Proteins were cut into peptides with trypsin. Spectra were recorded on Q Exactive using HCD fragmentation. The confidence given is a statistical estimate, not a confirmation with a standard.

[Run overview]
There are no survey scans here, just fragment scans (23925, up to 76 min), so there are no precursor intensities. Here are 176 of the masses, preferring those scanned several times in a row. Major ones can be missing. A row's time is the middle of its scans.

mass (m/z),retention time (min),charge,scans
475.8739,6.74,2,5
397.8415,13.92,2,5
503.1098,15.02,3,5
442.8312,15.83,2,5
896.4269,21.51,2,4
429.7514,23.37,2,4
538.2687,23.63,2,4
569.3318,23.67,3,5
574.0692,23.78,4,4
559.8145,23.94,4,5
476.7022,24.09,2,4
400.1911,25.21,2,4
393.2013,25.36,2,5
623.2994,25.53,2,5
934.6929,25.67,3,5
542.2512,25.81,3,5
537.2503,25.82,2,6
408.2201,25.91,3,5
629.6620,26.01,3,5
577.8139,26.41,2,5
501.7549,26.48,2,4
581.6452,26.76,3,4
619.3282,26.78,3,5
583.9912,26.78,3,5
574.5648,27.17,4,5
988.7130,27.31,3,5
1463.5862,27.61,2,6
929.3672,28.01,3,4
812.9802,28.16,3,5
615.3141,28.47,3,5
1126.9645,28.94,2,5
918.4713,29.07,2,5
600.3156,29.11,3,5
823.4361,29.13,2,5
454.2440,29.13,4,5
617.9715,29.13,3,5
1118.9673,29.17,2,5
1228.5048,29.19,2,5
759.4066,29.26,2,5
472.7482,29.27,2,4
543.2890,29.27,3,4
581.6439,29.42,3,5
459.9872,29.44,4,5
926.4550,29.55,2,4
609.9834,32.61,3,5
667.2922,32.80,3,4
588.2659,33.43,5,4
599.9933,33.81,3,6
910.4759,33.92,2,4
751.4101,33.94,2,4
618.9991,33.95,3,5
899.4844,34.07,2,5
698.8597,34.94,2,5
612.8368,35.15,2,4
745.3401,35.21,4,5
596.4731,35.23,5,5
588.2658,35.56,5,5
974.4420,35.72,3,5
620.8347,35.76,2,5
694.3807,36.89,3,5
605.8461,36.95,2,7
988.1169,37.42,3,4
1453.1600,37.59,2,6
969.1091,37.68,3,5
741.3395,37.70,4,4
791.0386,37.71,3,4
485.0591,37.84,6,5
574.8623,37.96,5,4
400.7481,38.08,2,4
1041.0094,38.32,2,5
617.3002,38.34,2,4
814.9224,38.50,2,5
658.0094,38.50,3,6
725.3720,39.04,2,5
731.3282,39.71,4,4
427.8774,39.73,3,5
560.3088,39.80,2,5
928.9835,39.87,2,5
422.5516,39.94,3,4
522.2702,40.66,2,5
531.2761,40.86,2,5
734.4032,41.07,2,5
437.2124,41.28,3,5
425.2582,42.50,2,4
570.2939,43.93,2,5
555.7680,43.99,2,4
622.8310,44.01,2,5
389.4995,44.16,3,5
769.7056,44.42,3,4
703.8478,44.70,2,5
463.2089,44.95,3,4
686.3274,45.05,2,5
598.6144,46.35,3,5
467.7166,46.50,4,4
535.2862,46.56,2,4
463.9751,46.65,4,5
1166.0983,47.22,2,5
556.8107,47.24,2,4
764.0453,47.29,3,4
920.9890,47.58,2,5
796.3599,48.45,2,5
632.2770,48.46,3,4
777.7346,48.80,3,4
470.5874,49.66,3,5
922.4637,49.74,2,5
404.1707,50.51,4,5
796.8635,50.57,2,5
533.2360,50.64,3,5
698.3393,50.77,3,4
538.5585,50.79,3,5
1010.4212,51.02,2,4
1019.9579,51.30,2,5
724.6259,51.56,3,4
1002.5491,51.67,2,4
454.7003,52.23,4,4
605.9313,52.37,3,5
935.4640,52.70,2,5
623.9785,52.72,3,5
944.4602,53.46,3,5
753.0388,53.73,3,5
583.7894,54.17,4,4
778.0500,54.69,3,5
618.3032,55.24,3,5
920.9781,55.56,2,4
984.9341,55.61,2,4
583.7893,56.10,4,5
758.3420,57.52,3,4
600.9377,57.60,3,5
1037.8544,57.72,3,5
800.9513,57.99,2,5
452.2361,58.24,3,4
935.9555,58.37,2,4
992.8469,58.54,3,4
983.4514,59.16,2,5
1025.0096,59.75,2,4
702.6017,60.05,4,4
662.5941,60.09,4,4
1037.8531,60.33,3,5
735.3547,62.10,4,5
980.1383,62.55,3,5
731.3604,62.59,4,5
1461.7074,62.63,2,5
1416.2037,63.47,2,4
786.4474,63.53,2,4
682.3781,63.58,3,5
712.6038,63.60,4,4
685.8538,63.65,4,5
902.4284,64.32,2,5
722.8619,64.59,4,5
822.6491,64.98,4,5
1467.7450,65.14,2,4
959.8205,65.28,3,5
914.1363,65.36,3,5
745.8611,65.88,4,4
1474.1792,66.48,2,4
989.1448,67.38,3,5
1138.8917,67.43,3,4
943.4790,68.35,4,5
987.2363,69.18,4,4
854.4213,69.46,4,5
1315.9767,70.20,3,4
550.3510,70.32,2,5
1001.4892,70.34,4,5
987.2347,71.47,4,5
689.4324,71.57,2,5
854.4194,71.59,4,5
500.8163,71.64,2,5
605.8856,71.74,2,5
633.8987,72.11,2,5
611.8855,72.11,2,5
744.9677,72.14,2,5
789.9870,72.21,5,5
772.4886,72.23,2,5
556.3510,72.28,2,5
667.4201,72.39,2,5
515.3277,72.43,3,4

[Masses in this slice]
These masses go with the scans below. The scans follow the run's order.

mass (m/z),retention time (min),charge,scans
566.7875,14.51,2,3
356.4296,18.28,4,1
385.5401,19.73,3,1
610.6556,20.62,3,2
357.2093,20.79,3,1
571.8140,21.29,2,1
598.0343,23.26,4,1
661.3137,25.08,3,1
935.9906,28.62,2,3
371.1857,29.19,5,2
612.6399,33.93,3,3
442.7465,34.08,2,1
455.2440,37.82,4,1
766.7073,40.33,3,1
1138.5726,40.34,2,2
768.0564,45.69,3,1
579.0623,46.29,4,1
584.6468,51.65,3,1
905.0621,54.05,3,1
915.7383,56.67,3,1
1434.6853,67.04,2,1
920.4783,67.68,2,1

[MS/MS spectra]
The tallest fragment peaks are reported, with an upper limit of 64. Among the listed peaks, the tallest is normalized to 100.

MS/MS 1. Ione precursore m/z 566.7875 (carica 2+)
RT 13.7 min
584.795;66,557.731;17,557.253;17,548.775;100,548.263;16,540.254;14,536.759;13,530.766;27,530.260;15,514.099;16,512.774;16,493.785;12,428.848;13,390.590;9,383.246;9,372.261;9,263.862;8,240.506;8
Peptide call: no peptide assigned

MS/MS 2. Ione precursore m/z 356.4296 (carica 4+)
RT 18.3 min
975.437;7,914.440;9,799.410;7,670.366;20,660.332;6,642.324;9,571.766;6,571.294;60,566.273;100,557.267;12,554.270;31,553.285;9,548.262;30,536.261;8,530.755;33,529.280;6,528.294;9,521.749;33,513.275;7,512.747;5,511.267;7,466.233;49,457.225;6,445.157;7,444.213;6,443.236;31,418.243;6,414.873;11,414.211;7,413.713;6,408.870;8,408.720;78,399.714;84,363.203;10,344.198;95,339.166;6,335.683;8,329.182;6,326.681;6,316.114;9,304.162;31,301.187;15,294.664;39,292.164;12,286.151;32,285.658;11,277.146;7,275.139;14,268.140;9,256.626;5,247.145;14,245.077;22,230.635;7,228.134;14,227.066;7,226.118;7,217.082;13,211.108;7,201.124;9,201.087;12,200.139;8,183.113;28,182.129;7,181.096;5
Peptide call: YKAEDEVQRER
Confidence: 0.99
Explained peaks:
- 304.162: y2
- 230.635: y3(2+)
- 294.664: y4(2+)
- 344.198: y5(2+)
- 408.720: y6(2+)
- 466.233: y7(2+)
- 530.755: y8(2+)
- 566.273: y9(2+)
- 292.164: b2
- 363.203: b3
- 286.151: y2-18
- 443.236: y3-17
- 571.294: y4-17
- 285.658: y4-18(2+)
- 670.366: y5-17
- 335.683: y5-17(2+)
- 799.410: y6-17
- 399.714: y6-18(2+)
- 914.440: y7-17
- 457.225: y7-18(2+)
- 521.749: y8-18(2+)
- 557.267: y9-18(2+)
- 275.139: b2-17
- 200.139: int(KA)
- 201.087: int(AE)
- 217.082: int(ED-28)
- 227.066: int(ED-18)
- 228.134: int(VQ)
- 245.077: int(ED)
- 316.114: int(AED)
- 329.182: int(KAE)
- 414.211: int(QRE)
- 445.157: int(AEDE)
- 513.275: int(EVQR)

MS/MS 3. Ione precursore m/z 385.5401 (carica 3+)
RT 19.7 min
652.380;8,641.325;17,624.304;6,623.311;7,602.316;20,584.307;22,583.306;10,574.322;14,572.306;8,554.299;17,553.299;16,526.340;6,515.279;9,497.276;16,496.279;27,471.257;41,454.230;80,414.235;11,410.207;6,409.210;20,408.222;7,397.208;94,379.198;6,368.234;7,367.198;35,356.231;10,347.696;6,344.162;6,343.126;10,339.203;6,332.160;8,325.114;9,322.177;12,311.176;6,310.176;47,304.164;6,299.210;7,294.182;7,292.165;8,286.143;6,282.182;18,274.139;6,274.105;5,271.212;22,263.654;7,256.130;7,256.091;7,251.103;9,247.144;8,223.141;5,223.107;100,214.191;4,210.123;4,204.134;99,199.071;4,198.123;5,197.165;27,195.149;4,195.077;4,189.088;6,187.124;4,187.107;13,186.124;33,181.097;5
Peptide call: (cam)-KIGDTSVSYK
Confidence: 0.45
Alternatives: K(cam)IGDTSVSYK (0.40); KIGDTSVSYK(cam) (0.05)
Same sequence; the site is what is uncertain.
Explained peaks for the first candidate:
- 310.176: y2
- 397.208: y3
- 496.279: y4
- 583.306: y5
- 186.124: b1
- 299.210: b2
- 356.231: b3
- 471.257: b4
- 572.306: b5
- 292.165: y2-18
- 379.198: y3-18
- 282.182: b2-17
- 339.203: b3-17
- 454.230: b4-17
- 554.299: b5-18
- 641.325: b6-18
- 271.212: a2
- 187.107: int(SV)
- 189.088: int(TS)
- 223.107: int(SY-28)
- 251.103: int(SY)
- 256.091: int(GDT-18)
- 256.130: int(SVS-18)
- 274.105: int(GDT)
- 274.139: int(SVS)

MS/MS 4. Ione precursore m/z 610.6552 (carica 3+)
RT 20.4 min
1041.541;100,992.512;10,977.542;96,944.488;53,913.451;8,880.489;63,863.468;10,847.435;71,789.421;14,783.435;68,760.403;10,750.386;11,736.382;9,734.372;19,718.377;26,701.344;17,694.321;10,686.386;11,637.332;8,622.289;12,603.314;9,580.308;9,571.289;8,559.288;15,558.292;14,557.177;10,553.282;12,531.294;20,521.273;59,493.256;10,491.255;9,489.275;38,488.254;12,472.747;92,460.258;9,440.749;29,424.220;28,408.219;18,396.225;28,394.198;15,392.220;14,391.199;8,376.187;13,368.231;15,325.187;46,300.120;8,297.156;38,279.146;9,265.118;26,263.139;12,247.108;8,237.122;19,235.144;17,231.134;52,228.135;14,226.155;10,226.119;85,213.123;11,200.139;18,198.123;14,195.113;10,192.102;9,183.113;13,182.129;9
Peptide call: none found

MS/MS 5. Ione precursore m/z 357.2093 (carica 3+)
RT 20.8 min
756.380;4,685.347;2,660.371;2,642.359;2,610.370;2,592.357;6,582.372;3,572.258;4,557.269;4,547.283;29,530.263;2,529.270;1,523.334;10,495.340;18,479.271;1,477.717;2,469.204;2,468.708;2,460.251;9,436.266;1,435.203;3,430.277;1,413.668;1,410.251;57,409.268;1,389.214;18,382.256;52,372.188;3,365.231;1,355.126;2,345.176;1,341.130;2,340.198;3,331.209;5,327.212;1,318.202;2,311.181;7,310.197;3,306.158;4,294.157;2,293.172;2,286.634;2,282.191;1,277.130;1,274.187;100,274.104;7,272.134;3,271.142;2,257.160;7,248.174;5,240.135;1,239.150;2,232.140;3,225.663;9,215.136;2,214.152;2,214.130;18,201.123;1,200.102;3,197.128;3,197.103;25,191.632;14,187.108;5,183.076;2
Peptide call: GRPVLSADVR
Confidence: 0.99
Explained peaks:
- 274.187: y2
- 389.214: y3
- 460.251: y4
- 547.283: y5
- 660.371: y6
- 214.130: b2
- 311.181: b3
- 410.251: b4
- 523.334: b5
- 610.370: b6
- 257.160: y2-17
- 372.188: y3-17
- 529.270: y5-18
- 642.359: y6-18
- 197.103: b2-17
- 293.172: b3-18
- 294.157: b3-17
- 592.357: b6-18
- 382.256: a4
- 495.340: a5
- 582.372: a6
- 197.128: int(PV)
- 201.123: int(LS)
- 274.104: int(SAD)
Further peaks fit a co-eluting peptide: LAQALHEMR/3 at m/z 356.86, with y2 306.158, y3 435.203, y4 572.258, y5 685.347, y6 756.380

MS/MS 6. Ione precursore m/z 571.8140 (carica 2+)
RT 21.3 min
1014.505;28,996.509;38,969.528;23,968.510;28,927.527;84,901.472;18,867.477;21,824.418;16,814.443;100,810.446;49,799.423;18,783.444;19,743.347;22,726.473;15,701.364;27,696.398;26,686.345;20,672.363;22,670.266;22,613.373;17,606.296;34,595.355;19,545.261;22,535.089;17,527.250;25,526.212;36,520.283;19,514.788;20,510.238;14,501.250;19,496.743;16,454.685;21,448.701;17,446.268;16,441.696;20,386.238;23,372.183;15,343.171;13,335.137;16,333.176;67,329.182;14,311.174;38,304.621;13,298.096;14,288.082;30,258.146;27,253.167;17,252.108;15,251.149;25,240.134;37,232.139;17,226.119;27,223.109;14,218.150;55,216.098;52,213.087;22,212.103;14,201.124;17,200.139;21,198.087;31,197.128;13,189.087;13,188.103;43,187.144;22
Peptide call: NTLIRPDGEK
Confidence: 0.99
Explained peaks:
- 333.176: y3
- 545.261: y5
- 701.364: y6
- 814.443: y7
- 927.527: y8
- 514.788: y9(2+)
- 216.098: b2
- 329.182: b3
- 810.446: b7
- 867.477: b8
- 996.509: b9
- 258.146: y2-18
- 527.250: y5-18
- 198.087: b2-18
- 311.174: b3-18
- 188.103: a2
- 968.510: a9

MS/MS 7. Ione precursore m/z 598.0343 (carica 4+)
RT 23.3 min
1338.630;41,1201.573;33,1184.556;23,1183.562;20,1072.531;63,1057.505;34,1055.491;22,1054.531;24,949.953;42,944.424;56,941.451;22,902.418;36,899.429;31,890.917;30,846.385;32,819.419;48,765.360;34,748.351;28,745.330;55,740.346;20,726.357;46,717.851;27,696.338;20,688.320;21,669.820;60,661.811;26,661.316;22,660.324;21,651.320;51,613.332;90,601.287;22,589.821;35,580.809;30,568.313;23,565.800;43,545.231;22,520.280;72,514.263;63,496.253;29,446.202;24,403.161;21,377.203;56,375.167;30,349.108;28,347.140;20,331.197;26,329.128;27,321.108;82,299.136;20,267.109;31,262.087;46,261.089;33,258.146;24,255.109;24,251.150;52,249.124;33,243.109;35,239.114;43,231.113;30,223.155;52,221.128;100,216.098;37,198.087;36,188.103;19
Peptide call: AGNTFTC(cam)SVLHEGLHNHHTEK
Confidence: 0.99
Explained peaks:
- 377.203: y3
- 514.263: y4
- 651.320: y5
- 765.360: y6
- 902.418: y7
- 1072.531: y9
- 1201.573: y10
- 601.287: y10(2+)
- 1338.630: y11
- 669.820: y11(2+)
- 726.357: y12(2+)
- 819.419: y14(2+)
- 899.429: y15(2+)
- 949.953: y16(2+)
- 243.109: b3
- 748.351: b20(3+)
- 258.146: y2-18
- 496.253: y4-18
- 249.124: y4-17(2+)
- 1054.531: y9-18
- 1055.491: y9-17
- 1183.562: y10-18
- 1184.556: y10-17
- 717.851: y12-17(2+)
- 890.917: y15-17(2+)
- 941.451: y16-17(2+)
- 188.103: int(NT-28)
- 198.087: int(NT-18)
- 216.098: int(NT)
- 223.155: int(LH-28)
- 239.114: int(HT)
- 251.150: int(LH)
- 262.087: int(TC(cam))
- 267.109: int(HE)
- 329.128: int(C(cam)SV-18)
- 347.140: int(C(cam)SV)

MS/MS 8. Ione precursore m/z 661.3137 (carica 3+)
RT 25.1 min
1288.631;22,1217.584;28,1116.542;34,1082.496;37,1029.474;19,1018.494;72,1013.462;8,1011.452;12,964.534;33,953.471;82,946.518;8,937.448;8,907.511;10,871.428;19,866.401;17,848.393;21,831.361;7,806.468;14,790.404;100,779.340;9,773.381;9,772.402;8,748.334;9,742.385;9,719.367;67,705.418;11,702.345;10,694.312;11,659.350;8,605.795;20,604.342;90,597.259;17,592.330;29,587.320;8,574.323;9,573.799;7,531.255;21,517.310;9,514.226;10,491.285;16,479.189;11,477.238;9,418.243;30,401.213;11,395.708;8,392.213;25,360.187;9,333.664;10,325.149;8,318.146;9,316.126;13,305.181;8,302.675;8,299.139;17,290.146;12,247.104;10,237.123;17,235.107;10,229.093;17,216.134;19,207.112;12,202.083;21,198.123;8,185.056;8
Peptide call: SKSNNYATYYADSVKDR
Confidence: 0.99
Explained peaks:
- 290.146: y2
- 418.243: y3
- 517.310: y4
- 604.342: y5
- 302.675: y5(2+)
- 719.367: y6
- 360.187: y6(2+)
- 790.404: y7
- 395.708: y7(2+)
- 953.471: y8
- 477.238: y8(2+)
- 1116.542: y9
- 1217.584: y10
- 1288.631: y11
- 216.134: b2
- 531.255: b5
- 694.312: b6
- 866.401: b8
- 1029.474: b9
- 401.213: y3-17
- 587.320: y5-17
- 702.345: y6-17
- 772.402: y7-18
- 773.381: y7-17
- 198.123: b2-18
- 514.226: b5-17
- 748.334: b7-17
- 848.393: b8-18
- 1011.452: b9-18
- 202.083: int(SN)
- 207.112: int(YA-28)
- 229.093: int(NN)
- 235.107: int(YA)
- 316.126: int(SNN)
- 479.189: int(SNNY)

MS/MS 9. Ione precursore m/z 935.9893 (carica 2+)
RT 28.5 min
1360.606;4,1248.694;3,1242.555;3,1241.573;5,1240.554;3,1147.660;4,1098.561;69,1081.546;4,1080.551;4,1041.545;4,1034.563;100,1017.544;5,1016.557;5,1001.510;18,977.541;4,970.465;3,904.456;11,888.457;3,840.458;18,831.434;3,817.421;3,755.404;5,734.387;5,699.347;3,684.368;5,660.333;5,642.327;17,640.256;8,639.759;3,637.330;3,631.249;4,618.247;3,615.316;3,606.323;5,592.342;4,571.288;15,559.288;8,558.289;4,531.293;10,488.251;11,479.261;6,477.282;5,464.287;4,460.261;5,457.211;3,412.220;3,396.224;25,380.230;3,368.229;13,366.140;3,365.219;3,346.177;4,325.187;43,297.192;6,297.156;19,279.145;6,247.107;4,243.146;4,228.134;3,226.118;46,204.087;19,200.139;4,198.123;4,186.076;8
Peptide call: APQVYTIPPPK(cam)EQM(ox)AK
Confidence: 0.30
Alternatives: APQVYTIPPPKE(cam)QM(ox)AK (0.05); other (0.65)
Same sequence; the site is what is uncertain.
Explained peaks for the first candidate:
- 904.456: y7
- 1001.510: y8
- 1098.561: y9
- 606.323: y10(2+)
- 297.156: b3
- 396.224: b4
- 559.288: b5
- 660.333: b6
- 200.139: y2-18
- 558.289: y5-64
- 840.458: y7-64
- 1034.563: y9-64
- 1080.551: y9-18
- 1248.694: y11-64
- 279.145: b3-18
- 642.327: b6-18
- 755.404: b7-18
- 368.229: a4
- 531.293: a5
- 325.187: int(PQV)
- 380.230: int(PPK(cam))
- 412.220: int(PK(cam)E)
- 477.282: int(PPPK(cam))
- 488.251: int(PQVY)
- 637.330: int(PPK(cam)EQ)
- 734.387: int(PPPK(cam)EQ)
- 1081.546: y9-18 iso1

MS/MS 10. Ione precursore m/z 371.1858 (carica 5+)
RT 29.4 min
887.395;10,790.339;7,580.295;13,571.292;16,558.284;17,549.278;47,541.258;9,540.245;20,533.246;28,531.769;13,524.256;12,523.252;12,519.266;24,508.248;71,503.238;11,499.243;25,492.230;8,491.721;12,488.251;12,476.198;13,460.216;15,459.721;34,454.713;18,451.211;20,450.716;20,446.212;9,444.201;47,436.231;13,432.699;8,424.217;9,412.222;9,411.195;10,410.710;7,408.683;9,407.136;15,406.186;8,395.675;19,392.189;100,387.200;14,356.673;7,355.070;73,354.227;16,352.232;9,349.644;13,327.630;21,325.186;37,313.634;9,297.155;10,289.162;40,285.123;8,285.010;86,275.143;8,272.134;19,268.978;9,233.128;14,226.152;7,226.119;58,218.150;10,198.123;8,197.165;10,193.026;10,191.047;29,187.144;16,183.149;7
Peptide call: none found

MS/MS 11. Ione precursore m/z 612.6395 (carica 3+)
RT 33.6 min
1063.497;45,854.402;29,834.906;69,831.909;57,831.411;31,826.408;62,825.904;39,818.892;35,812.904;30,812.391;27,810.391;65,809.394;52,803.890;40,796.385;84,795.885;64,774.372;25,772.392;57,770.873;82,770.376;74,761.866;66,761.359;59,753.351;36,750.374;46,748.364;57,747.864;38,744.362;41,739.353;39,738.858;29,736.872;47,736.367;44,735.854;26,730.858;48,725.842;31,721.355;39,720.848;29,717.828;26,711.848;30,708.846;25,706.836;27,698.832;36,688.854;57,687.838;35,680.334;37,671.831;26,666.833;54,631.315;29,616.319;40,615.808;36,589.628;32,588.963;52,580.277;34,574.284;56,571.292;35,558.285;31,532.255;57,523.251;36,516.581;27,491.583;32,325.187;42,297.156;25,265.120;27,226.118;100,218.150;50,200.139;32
Peptide call: APQVYTIPPPKEQMAK plus a calcium ion in place of two protons (+37.947 Da), site not determined
Confidence: 0.40
Alternatives: other (0.60)
Explained peaks:
- 218.150: y2
- 1063.497: y9
- 532.255: y9(2+)
- 720.848: y12(2+)
- 770.376: y13(2+)
- 588.963: y15(3+)
- 297.156: b3
- 680.334: b12(2+)
- 744.362: b13(2+)
- 200.139: y2-18
- 523.251: y9-18(2+)
- 580.277: y10-17(2+)
- 711.848: y12-18(2+)
- 761.866: y13-17(2+)
- 825.904: y14-17(2+)
- 735.854: b13-17(2+)
- 325.187: int(PQV)
- 721.355: y12(2+) iso1
- 770.873: y13(2+) iso1
- 826.408: y14-17(2+) iso1

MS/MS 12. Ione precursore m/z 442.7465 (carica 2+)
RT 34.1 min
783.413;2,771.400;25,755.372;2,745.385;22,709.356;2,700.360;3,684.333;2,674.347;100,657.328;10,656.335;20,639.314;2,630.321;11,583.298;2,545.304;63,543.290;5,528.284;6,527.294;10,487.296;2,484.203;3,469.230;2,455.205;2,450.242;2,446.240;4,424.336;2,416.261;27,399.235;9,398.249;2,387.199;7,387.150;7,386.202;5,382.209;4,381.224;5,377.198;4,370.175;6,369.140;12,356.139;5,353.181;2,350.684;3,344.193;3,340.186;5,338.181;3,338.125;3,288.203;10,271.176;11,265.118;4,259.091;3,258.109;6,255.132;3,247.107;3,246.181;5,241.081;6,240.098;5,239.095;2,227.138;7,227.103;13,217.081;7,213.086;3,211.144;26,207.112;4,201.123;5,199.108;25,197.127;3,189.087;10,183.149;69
Peptide call: LPEEQLR
Confidence: 0.99
Explained peaks:
- 288.203: y2
- 416.261: y3
- 545.304: y4
- 674.347: y5
- 771.400: y6
- 386.202: y6(2+)
- 211.144: b2
- 340.186: b3
- 469.230: b4
- 271.176: y2-17
- 398.249: y3-18
- 399.235: y3-17
- 527.294: y4-18
- 656.335: y5-18
- 377.198: y6-18(2+)
- 183.149: a2
- 199.108: int(PE-28)
- 227.103: int(PE)
- 240.098: int(EQ-18)
- 241.081: int(EE-18)
- 258.109: int(EQ)
- 259.091: int(EE)
- 369.140: int(EEQ-18)
- 387.150: int(EEQ)
- 484.203: int(PEEQ)

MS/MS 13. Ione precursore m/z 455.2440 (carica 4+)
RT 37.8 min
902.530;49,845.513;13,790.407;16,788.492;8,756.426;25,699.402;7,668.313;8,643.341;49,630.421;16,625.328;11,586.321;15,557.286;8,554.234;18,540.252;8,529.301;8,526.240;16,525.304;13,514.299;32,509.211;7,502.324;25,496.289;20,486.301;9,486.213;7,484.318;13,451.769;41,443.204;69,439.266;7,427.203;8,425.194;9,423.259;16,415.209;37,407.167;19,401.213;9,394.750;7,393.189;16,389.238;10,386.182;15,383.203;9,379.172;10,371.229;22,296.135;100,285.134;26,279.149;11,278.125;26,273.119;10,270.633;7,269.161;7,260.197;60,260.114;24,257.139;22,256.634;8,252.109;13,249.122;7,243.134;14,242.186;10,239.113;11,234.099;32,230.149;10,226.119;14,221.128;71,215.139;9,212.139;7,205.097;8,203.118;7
Peptide call: GTHFPQTFGGGTKLEIK
Confidence: 0.99
Explained peaks:
- 260.197: y2
- 389.238: y3
- 502.324: y4
- 630.421: y5
- 788.492: y7
- 394.750: y7(2+)
- 845.513: y8
- 423.259: y8(2+)
- 902.530: y9
- 451.769: y9(2+)
- 525.304: y10(2+)
- 296.135: b3
- 443.204: b4
- 540.252: b5
- 270.633: b5(2+)
- 668.313: b6
- 242.186: y2-18
- 371.229: y3-18
- 484.318: y4-18
- 278.125: b3-18
- 425.194: b4-18
- 415.209: a4
- 205.097: int(FG)
- 212.139: int(TK-18)
- 215.139: int(LE-28)
- 221.128: int(TF-28)
- 226.119: int(PQ)
- 230.149: int(TK)
- 239.113: int(TH)
- 243.134: int(LE)
- 249.122: int(TF)
- 257.139: int(HF-28)
- 273.119: int(GGGT)
- 285.134: int(HF)
- 386.182: int(THF)

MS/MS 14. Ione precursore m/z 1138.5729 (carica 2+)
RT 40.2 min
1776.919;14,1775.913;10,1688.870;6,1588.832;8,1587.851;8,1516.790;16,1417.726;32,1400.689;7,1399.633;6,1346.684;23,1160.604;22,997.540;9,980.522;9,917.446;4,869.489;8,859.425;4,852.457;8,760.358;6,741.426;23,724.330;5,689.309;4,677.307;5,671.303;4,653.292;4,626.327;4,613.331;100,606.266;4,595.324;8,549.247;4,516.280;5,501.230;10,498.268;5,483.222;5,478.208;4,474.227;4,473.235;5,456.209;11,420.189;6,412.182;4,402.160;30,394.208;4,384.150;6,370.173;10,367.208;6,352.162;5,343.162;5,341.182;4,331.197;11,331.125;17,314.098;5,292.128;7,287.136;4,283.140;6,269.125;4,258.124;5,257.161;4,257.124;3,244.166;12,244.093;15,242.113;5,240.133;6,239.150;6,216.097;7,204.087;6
Peptide call: ASQDVSTAVAWYQQKPGQSPK
Confidence: 0.99
Explained peaks:
- 244.166: y2
- 331.197: y3
- 516.280: y5
- 613.331: y6
- 741.426: y7
- 869.489: y8
- 997.540: y9
- 1160.604: y10
- 1346.684: y11
- 1417.726: y12
- 1516.790: y13
- 1587.851: y14
- 1688.870: y15
- 1775.913: y16
- 287.136: b3
- 402.160: b4
- 501.230: b5
- 689.309: b7
- 760.358: b8
- 859.425: b9
- 498.268: y5-18
- 595.324: y6-18
- 852.457: y8-17
- 980.522: y9-17
- 1400.689: y12-17
- 269.125: b3-18
- 384.150: b4-18
- 483.222: b5-18
- 671.303: b7-18
- 473.235: a5
- 216.097: int(SQ)
- 244.093: int(QD)
- 257.124: int(QQ)
- 257.161: int(QK)
- 258.124: int(AW)
- 283.140: int(PGQ)
- 292.128: int(YQ)
- 331.125: int(SQD)
- 343.162: int(QDV)
- 370.173: int(PGQS)
- 420.189: int(YQQ)
- 478.208: int(WYQ)
- 549.247: int(AWYQ)
- 606.266: int(WYQQ)
- 1776.919: y16 iso1

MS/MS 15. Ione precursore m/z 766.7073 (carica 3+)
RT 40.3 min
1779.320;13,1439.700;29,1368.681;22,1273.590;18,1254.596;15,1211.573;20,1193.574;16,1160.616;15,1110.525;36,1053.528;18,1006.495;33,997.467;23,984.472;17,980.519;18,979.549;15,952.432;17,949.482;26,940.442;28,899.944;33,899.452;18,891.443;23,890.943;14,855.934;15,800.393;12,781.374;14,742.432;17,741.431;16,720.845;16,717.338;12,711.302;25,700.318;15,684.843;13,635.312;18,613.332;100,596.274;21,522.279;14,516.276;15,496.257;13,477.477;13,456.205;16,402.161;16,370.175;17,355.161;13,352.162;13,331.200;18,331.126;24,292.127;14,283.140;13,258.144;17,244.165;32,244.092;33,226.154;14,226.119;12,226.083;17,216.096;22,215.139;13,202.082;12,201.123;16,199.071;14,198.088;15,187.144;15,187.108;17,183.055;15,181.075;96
Peptide call: unknown

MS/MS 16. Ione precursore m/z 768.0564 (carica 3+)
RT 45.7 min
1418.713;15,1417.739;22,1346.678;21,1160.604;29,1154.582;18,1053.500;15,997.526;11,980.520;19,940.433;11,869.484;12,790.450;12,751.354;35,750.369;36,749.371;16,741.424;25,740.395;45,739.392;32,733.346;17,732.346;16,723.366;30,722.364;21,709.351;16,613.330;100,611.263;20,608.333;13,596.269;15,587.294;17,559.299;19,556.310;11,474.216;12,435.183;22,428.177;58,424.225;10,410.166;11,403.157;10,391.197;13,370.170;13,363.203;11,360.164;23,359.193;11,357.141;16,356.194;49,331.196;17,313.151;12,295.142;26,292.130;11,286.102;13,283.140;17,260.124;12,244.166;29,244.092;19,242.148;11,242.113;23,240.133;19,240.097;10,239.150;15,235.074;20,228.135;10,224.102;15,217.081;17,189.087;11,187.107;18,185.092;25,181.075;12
Relative to scan 14, this peptide measures about 26.02 Da heavier. Shared peaks include scan 14's y2, y3, y6, y7, y8, y10, y11 and y12. Moved by the same mass: scan 14's b3 to 313.151, b4 to 428.177.
Peptide call: (+26)-ASQDVSTAVAWYQQKPGQSPK
Confidence: 0.85
Alternatives: other (0.15)
Explained peaks:
- 244.166: y2
- 331.196: y3
- 613.330: y6
- 741.424: y7
- 869.484: y8
- 1160.604: y10
- 1346.678: y11
- 1417.739: y12
- 185.092: b2
- 313.151: b3
- 428.177: b4
- 980.520: y9-17
- 295.142: b3-18
- 410.166: b4-18
- 596.269: b6-18
- 242.113: int(STA-18)
- 242.148: int(AVA)
- 260.124: int(STA)
- 283.140: int(PGQ)
- 359.193: int(VSTA)
- 370.170: int(PGQS)

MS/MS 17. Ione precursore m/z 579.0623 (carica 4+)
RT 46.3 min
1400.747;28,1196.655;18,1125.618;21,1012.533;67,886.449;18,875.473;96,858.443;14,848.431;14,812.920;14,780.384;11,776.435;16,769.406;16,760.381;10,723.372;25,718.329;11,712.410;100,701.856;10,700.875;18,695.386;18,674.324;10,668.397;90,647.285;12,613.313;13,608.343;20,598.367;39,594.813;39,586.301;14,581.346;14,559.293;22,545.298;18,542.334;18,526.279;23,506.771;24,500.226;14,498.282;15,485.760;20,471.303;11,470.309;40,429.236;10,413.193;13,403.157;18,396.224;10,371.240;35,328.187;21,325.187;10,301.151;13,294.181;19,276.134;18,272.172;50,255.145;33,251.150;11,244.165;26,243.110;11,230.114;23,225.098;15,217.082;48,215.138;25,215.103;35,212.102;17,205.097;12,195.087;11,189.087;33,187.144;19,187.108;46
Peptide call: KGATLAFSHGFAIHYNQVVPR
Confidence: 0.99
Explained peaks:
- 272.172: y2
- 371.240: y3
- 470.309: y4
- 598.367: y5
- 712.410: y6
- 875.473: y7
- 1012.533: y8
- 506.771: y8(2+)
- 1125.618: y9
- 1196.655: y10
- 1400.747: y12
- 700.875: y12(2+)
- 769.406: y13(2+)
- 812.920: y14(2+)
- 886.449: y15(2+)
- 542.334: b6
- 776.435: b8
- 485.760: b10(2+)
- 559.293: b11(2+)
- 594.813: b12(2+)
- 858.443: b16(2+)
- 255.145: y2-17
- 581.346: y5-17
- 695.386: y6-17
- 586.301: b12-17(2+)
- 187.144: int(TL-28)
- 195.087: int(HG)
- 205.097: int(GF)
- 212.102: int(GAT-18)
- 215.138: int(TL)
- 225.098: int(SH)
- 230.114: int(GAT)
- 243.110: int(NQ)
- 251.150: int(IH)
- 276.134: int(GFA)
- 413.193: int(HGFA)

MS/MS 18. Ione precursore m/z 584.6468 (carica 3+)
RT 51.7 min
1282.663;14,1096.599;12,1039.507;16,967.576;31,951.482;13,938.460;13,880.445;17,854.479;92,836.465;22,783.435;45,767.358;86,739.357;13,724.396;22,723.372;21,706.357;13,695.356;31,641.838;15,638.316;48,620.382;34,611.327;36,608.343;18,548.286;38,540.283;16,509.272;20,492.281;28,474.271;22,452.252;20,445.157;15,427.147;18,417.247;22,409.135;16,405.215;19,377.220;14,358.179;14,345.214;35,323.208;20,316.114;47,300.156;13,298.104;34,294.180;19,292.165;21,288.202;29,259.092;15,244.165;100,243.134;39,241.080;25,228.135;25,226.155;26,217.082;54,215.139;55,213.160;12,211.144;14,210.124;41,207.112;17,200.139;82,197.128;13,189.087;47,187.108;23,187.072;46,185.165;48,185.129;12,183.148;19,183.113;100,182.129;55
Peptide call: QVLEGEEIAYKFTPK
Confidence: 0.99
Explained peaks:
- 244.165: y2
- 345.214: y3
- 492.281: y4
- 620.382: y5
- 783.435: y6
- 854.479: y7
- 967.576: y8
- 1096.599: y9
- 1282.663: y11
- 641.838: y11(2+)
- 706.357: y12(2+)
- 228.135: b2
- 226.155: y2-18
- 474.271: y4-18
- 836.465: y7-18
- 540.283: y9-17(2+)
- 210.124: b2-18
- 323.208: b3-18
- 452.252: b4-18
- 509.272: b5-18
- 638.316: b6-18
- 767.358: b7-18
- 880.445: b8-18
- 951.482: b9-18
- 695.356: b12-18(2+)
- 200.139: a2
- 185.129: int(IA)
- 185.165: int(VL-28)
- 187.072: int(EG)
- 213.160: int(VL)
- 215.139: int(LE-28)
- 241.080: int(EE-18)
- 243.134: int(LE)
- 259.092: int(EE)
- 292.165: int(YK)
- 298.104: int(EGE-18)
- 300.156: int(LEG)
- 316.114: int(EGE)
- 377.220: int(KFT)
- 445.157: int(EGEE)

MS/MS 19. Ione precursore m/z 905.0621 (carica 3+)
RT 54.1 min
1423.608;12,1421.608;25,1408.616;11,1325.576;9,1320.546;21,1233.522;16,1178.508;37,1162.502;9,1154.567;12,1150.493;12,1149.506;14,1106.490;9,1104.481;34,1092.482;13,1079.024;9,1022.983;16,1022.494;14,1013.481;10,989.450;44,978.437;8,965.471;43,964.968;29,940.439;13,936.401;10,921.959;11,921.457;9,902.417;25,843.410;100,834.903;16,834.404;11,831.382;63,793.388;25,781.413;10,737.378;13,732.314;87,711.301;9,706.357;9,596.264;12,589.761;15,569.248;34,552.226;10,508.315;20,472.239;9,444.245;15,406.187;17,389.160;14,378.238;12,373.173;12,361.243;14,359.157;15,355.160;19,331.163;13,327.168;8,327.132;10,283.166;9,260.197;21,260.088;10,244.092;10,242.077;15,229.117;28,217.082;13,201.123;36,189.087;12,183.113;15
Peptide call: SSSTAYMHLNSLTSEDSAVYYC(cam)AR
Confidence: 0.90
Explained peaks:
- 406.187: y3
- 569.248: y4
- 732.314: y5
- 831.382: y6
- 902.417: y7
- 989.450: y8
- 1104.481: y9
- 1233.522: y10
- 1320.546: y11
- 1421.608: y12
- 711.301: y12(2+)
- 978.437: b9
- 1092.482: b10
- 389.160: y3-17
- 552.226: y4-17
- 244.092: b3-18
- 1162.502: b11-17
- 373.173: int(DSAV)

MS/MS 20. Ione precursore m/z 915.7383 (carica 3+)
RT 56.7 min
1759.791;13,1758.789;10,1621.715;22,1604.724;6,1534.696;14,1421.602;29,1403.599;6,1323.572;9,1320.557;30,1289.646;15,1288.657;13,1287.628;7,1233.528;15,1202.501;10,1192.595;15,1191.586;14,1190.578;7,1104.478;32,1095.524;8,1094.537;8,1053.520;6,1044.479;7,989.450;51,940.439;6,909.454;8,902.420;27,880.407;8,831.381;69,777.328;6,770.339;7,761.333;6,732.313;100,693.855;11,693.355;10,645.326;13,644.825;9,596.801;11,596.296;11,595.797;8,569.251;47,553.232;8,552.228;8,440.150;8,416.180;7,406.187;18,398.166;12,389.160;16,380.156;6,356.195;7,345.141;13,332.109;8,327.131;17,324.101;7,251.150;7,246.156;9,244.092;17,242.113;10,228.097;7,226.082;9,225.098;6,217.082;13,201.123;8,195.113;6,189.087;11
Peptide call: SSSTAYM(ox)ELHSLTSEDSAVYYC(cam)AR via the M+1 peak
Confidence: 0.90
Explained peaks:
- 246.156: y2
- 406.187: y3
- 569.251: y4
- 732.313: y5
- 831.381: y6
- 902.420: y7
- 989.450: y8
- 1104.478: y9
- 1233.528: y10
- 1320.557: y11
- 1421.602: y12
- 1534.696: y13
- 1621.715: y14
- 1758.789: y15
- 389.160: y3-17
- 552.228: y4-17
- 1403.599: y12-18
- 244.092: b3-18
- 345.141: b4-18
- 416.180: b5-18
- 553.232: b10-18(2+)
- 189.087: int(ST)
- 201.123: int(SL)
- 217.082: int(SE)
- 225.098: int(HS)
- 251.150: int(LH)
- 324.101: int(YC(cam))
- 332.109: int(SED)
- 440.150: int(YM(ox)E)
- 1759.791: y15 iso1

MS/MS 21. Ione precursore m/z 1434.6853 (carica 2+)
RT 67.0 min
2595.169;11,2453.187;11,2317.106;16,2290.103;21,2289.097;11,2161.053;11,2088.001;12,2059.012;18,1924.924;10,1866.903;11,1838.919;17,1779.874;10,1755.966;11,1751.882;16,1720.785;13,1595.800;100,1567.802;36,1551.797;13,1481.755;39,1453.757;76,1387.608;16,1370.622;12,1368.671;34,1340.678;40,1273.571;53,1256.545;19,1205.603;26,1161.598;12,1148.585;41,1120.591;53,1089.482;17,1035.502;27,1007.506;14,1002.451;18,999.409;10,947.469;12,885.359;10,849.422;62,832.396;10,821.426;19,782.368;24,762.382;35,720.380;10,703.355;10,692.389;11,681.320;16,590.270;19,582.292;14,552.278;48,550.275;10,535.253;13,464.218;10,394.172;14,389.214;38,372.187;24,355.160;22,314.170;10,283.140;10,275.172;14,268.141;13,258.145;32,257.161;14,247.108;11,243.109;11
Peptide call: Q(-nh3)RPGQGLEWIGWIFPGSGSTYYTER
Confidence: 0.20
Alternatives: QRPGQ(-nh3)GLEWIGWIFPGSGSTYYTER (0.20); other (0.60)
Same sequence; the site is what is uncertain.
Explained peaks for the first candidate:
- 1720.785: y15
- 268.141: b2
- 550.275: b5
- 720.380: b7
- 849.422: b8
- 1035.502: b9
- 1148.585: b10
- 1205.603: b11
- 590.270: b6-17
- 703.355: b7-17
- 692.389: a7
- 821.426: a8
- 1007.506: a9
- 1120.591: a10

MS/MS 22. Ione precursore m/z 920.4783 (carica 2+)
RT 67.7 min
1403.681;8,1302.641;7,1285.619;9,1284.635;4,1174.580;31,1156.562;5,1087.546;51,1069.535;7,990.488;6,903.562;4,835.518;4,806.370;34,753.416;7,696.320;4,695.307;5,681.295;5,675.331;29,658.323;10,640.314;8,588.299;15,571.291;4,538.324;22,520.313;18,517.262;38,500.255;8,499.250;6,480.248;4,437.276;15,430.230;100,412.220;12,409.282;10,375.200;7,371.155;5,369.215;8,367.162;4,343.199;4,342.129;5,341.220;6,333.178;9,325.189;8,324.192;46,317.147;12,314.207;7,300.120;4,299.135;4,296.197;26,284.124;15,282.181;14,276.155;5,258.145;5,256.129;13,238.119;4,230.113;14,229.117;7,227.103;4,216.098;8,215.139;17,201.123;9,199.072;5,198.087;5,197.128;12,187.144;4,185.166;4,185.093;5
Peptide call: (pyro)-QIVLTQSPAIMSASPGEK
Confidence: 0.50
Alternatives: (pyro)-QIVLTQSPALMSASPGEK (0.50)
These differ only by I and L, which have the same mass.
Explained peaks for the first candidate:
- 276.155: y2
- 333.178: y3
- 430.230: y4
- 517.262: y5
- 588.299: y6
- 675.331: y7
- 806.370: y8
- 990.488: y10
- 1087.546: y11
- 1174.580: y12
- 1302.641: y13
- 1403.681: y14
- 324.192: b3
- 437.276: b4
- 538.324: b5
- 753.416: b7
- 258.145: y2-18
- 412.220: y4-18
- 499.250: y5-18
- 1069.535: y11-18
- 1156.562: y12-18
- 1284.635: y13-18
- 1285.619: y13-17
- 520.313: b5-18
- 197.128: a2
- 296.197: a3
- 409.282: a4
- 185.093: int(SP)
- 187.144: int(LT-28)
- 198.087: int(QS-18)
- 215.139: int(LT)
- 216.098: int(QS)
- 230.113: int(TQ)
- 238.119: int(SPA-18)
- 256.129: int(SPA)
- 282.181: int(PAI)
- 284.124: int(PGE)
- 299.135: int(TQS-18)
- 314.207: int(VLT)
- 317.147: int(TQS)
- 325.189: int(LTQ-18)
- 343.199: int(LTQ)
- 369.215: int(SPAI)
- 371.155: int(SPGE)
- 500.255: int(PAIMS)
- 571.291: int(PAIMSA)

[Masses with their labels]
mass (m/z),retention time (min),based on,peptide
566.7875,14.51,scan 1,unlabelled
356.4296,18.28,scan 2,YKAEDEVQRER
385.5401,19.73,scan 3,(cam)-KIGDTSVSYK (site uncertain)
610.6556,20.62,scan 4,unlabelled
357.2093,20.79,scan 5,GRPVLSADVR
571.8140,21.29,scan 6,NTLIRPDGEK
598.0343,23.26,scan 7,AGNTFTC(cam)SVLHEGLHNHHTEK
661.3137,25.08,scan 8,SKSNNYATYYADSVKDR
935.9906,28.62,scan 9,APQVYTIPPPK(cam)EQM(ox)AK (only a guess)
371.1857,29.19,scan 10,unlabelled
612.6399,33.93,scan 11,"APQVYTIPPPKEQMAK and a calcium ion in place of two protons (+37.947 Da), position not fixed by the fragments (only a guess)"
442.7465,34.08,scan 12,LPEEQLR
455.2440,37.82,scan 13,GTHFPQTFGGGTKLEIK
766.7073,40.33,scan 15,unlabelled
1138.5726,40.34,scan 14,ASQDVSTAVAWYQQKPGQSPK
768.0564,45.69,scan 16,(+26)-ASQDVSTAVAWYQQKPGQSPK
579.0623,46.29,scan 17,KGATLAFSHGFAIHYNQVVPR
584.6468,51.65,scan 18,QVLEGEEIAYKFTPK
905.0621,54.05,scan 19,SSSTAYMHLNSLTSEDSAVYYC(cam)AR
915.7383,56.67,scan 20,SSSTAYM(ox)ELHSLTSEDSAVYYC(cam)AR via the M+1 peak
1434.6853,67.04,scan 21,Q(-nh3)RPGQGLEWIGWIFPGSGSTYYTER (only a guess)
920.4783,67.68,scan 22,(pyro)-QIVLTQSPAIMSASPGEK (I or L uncertain)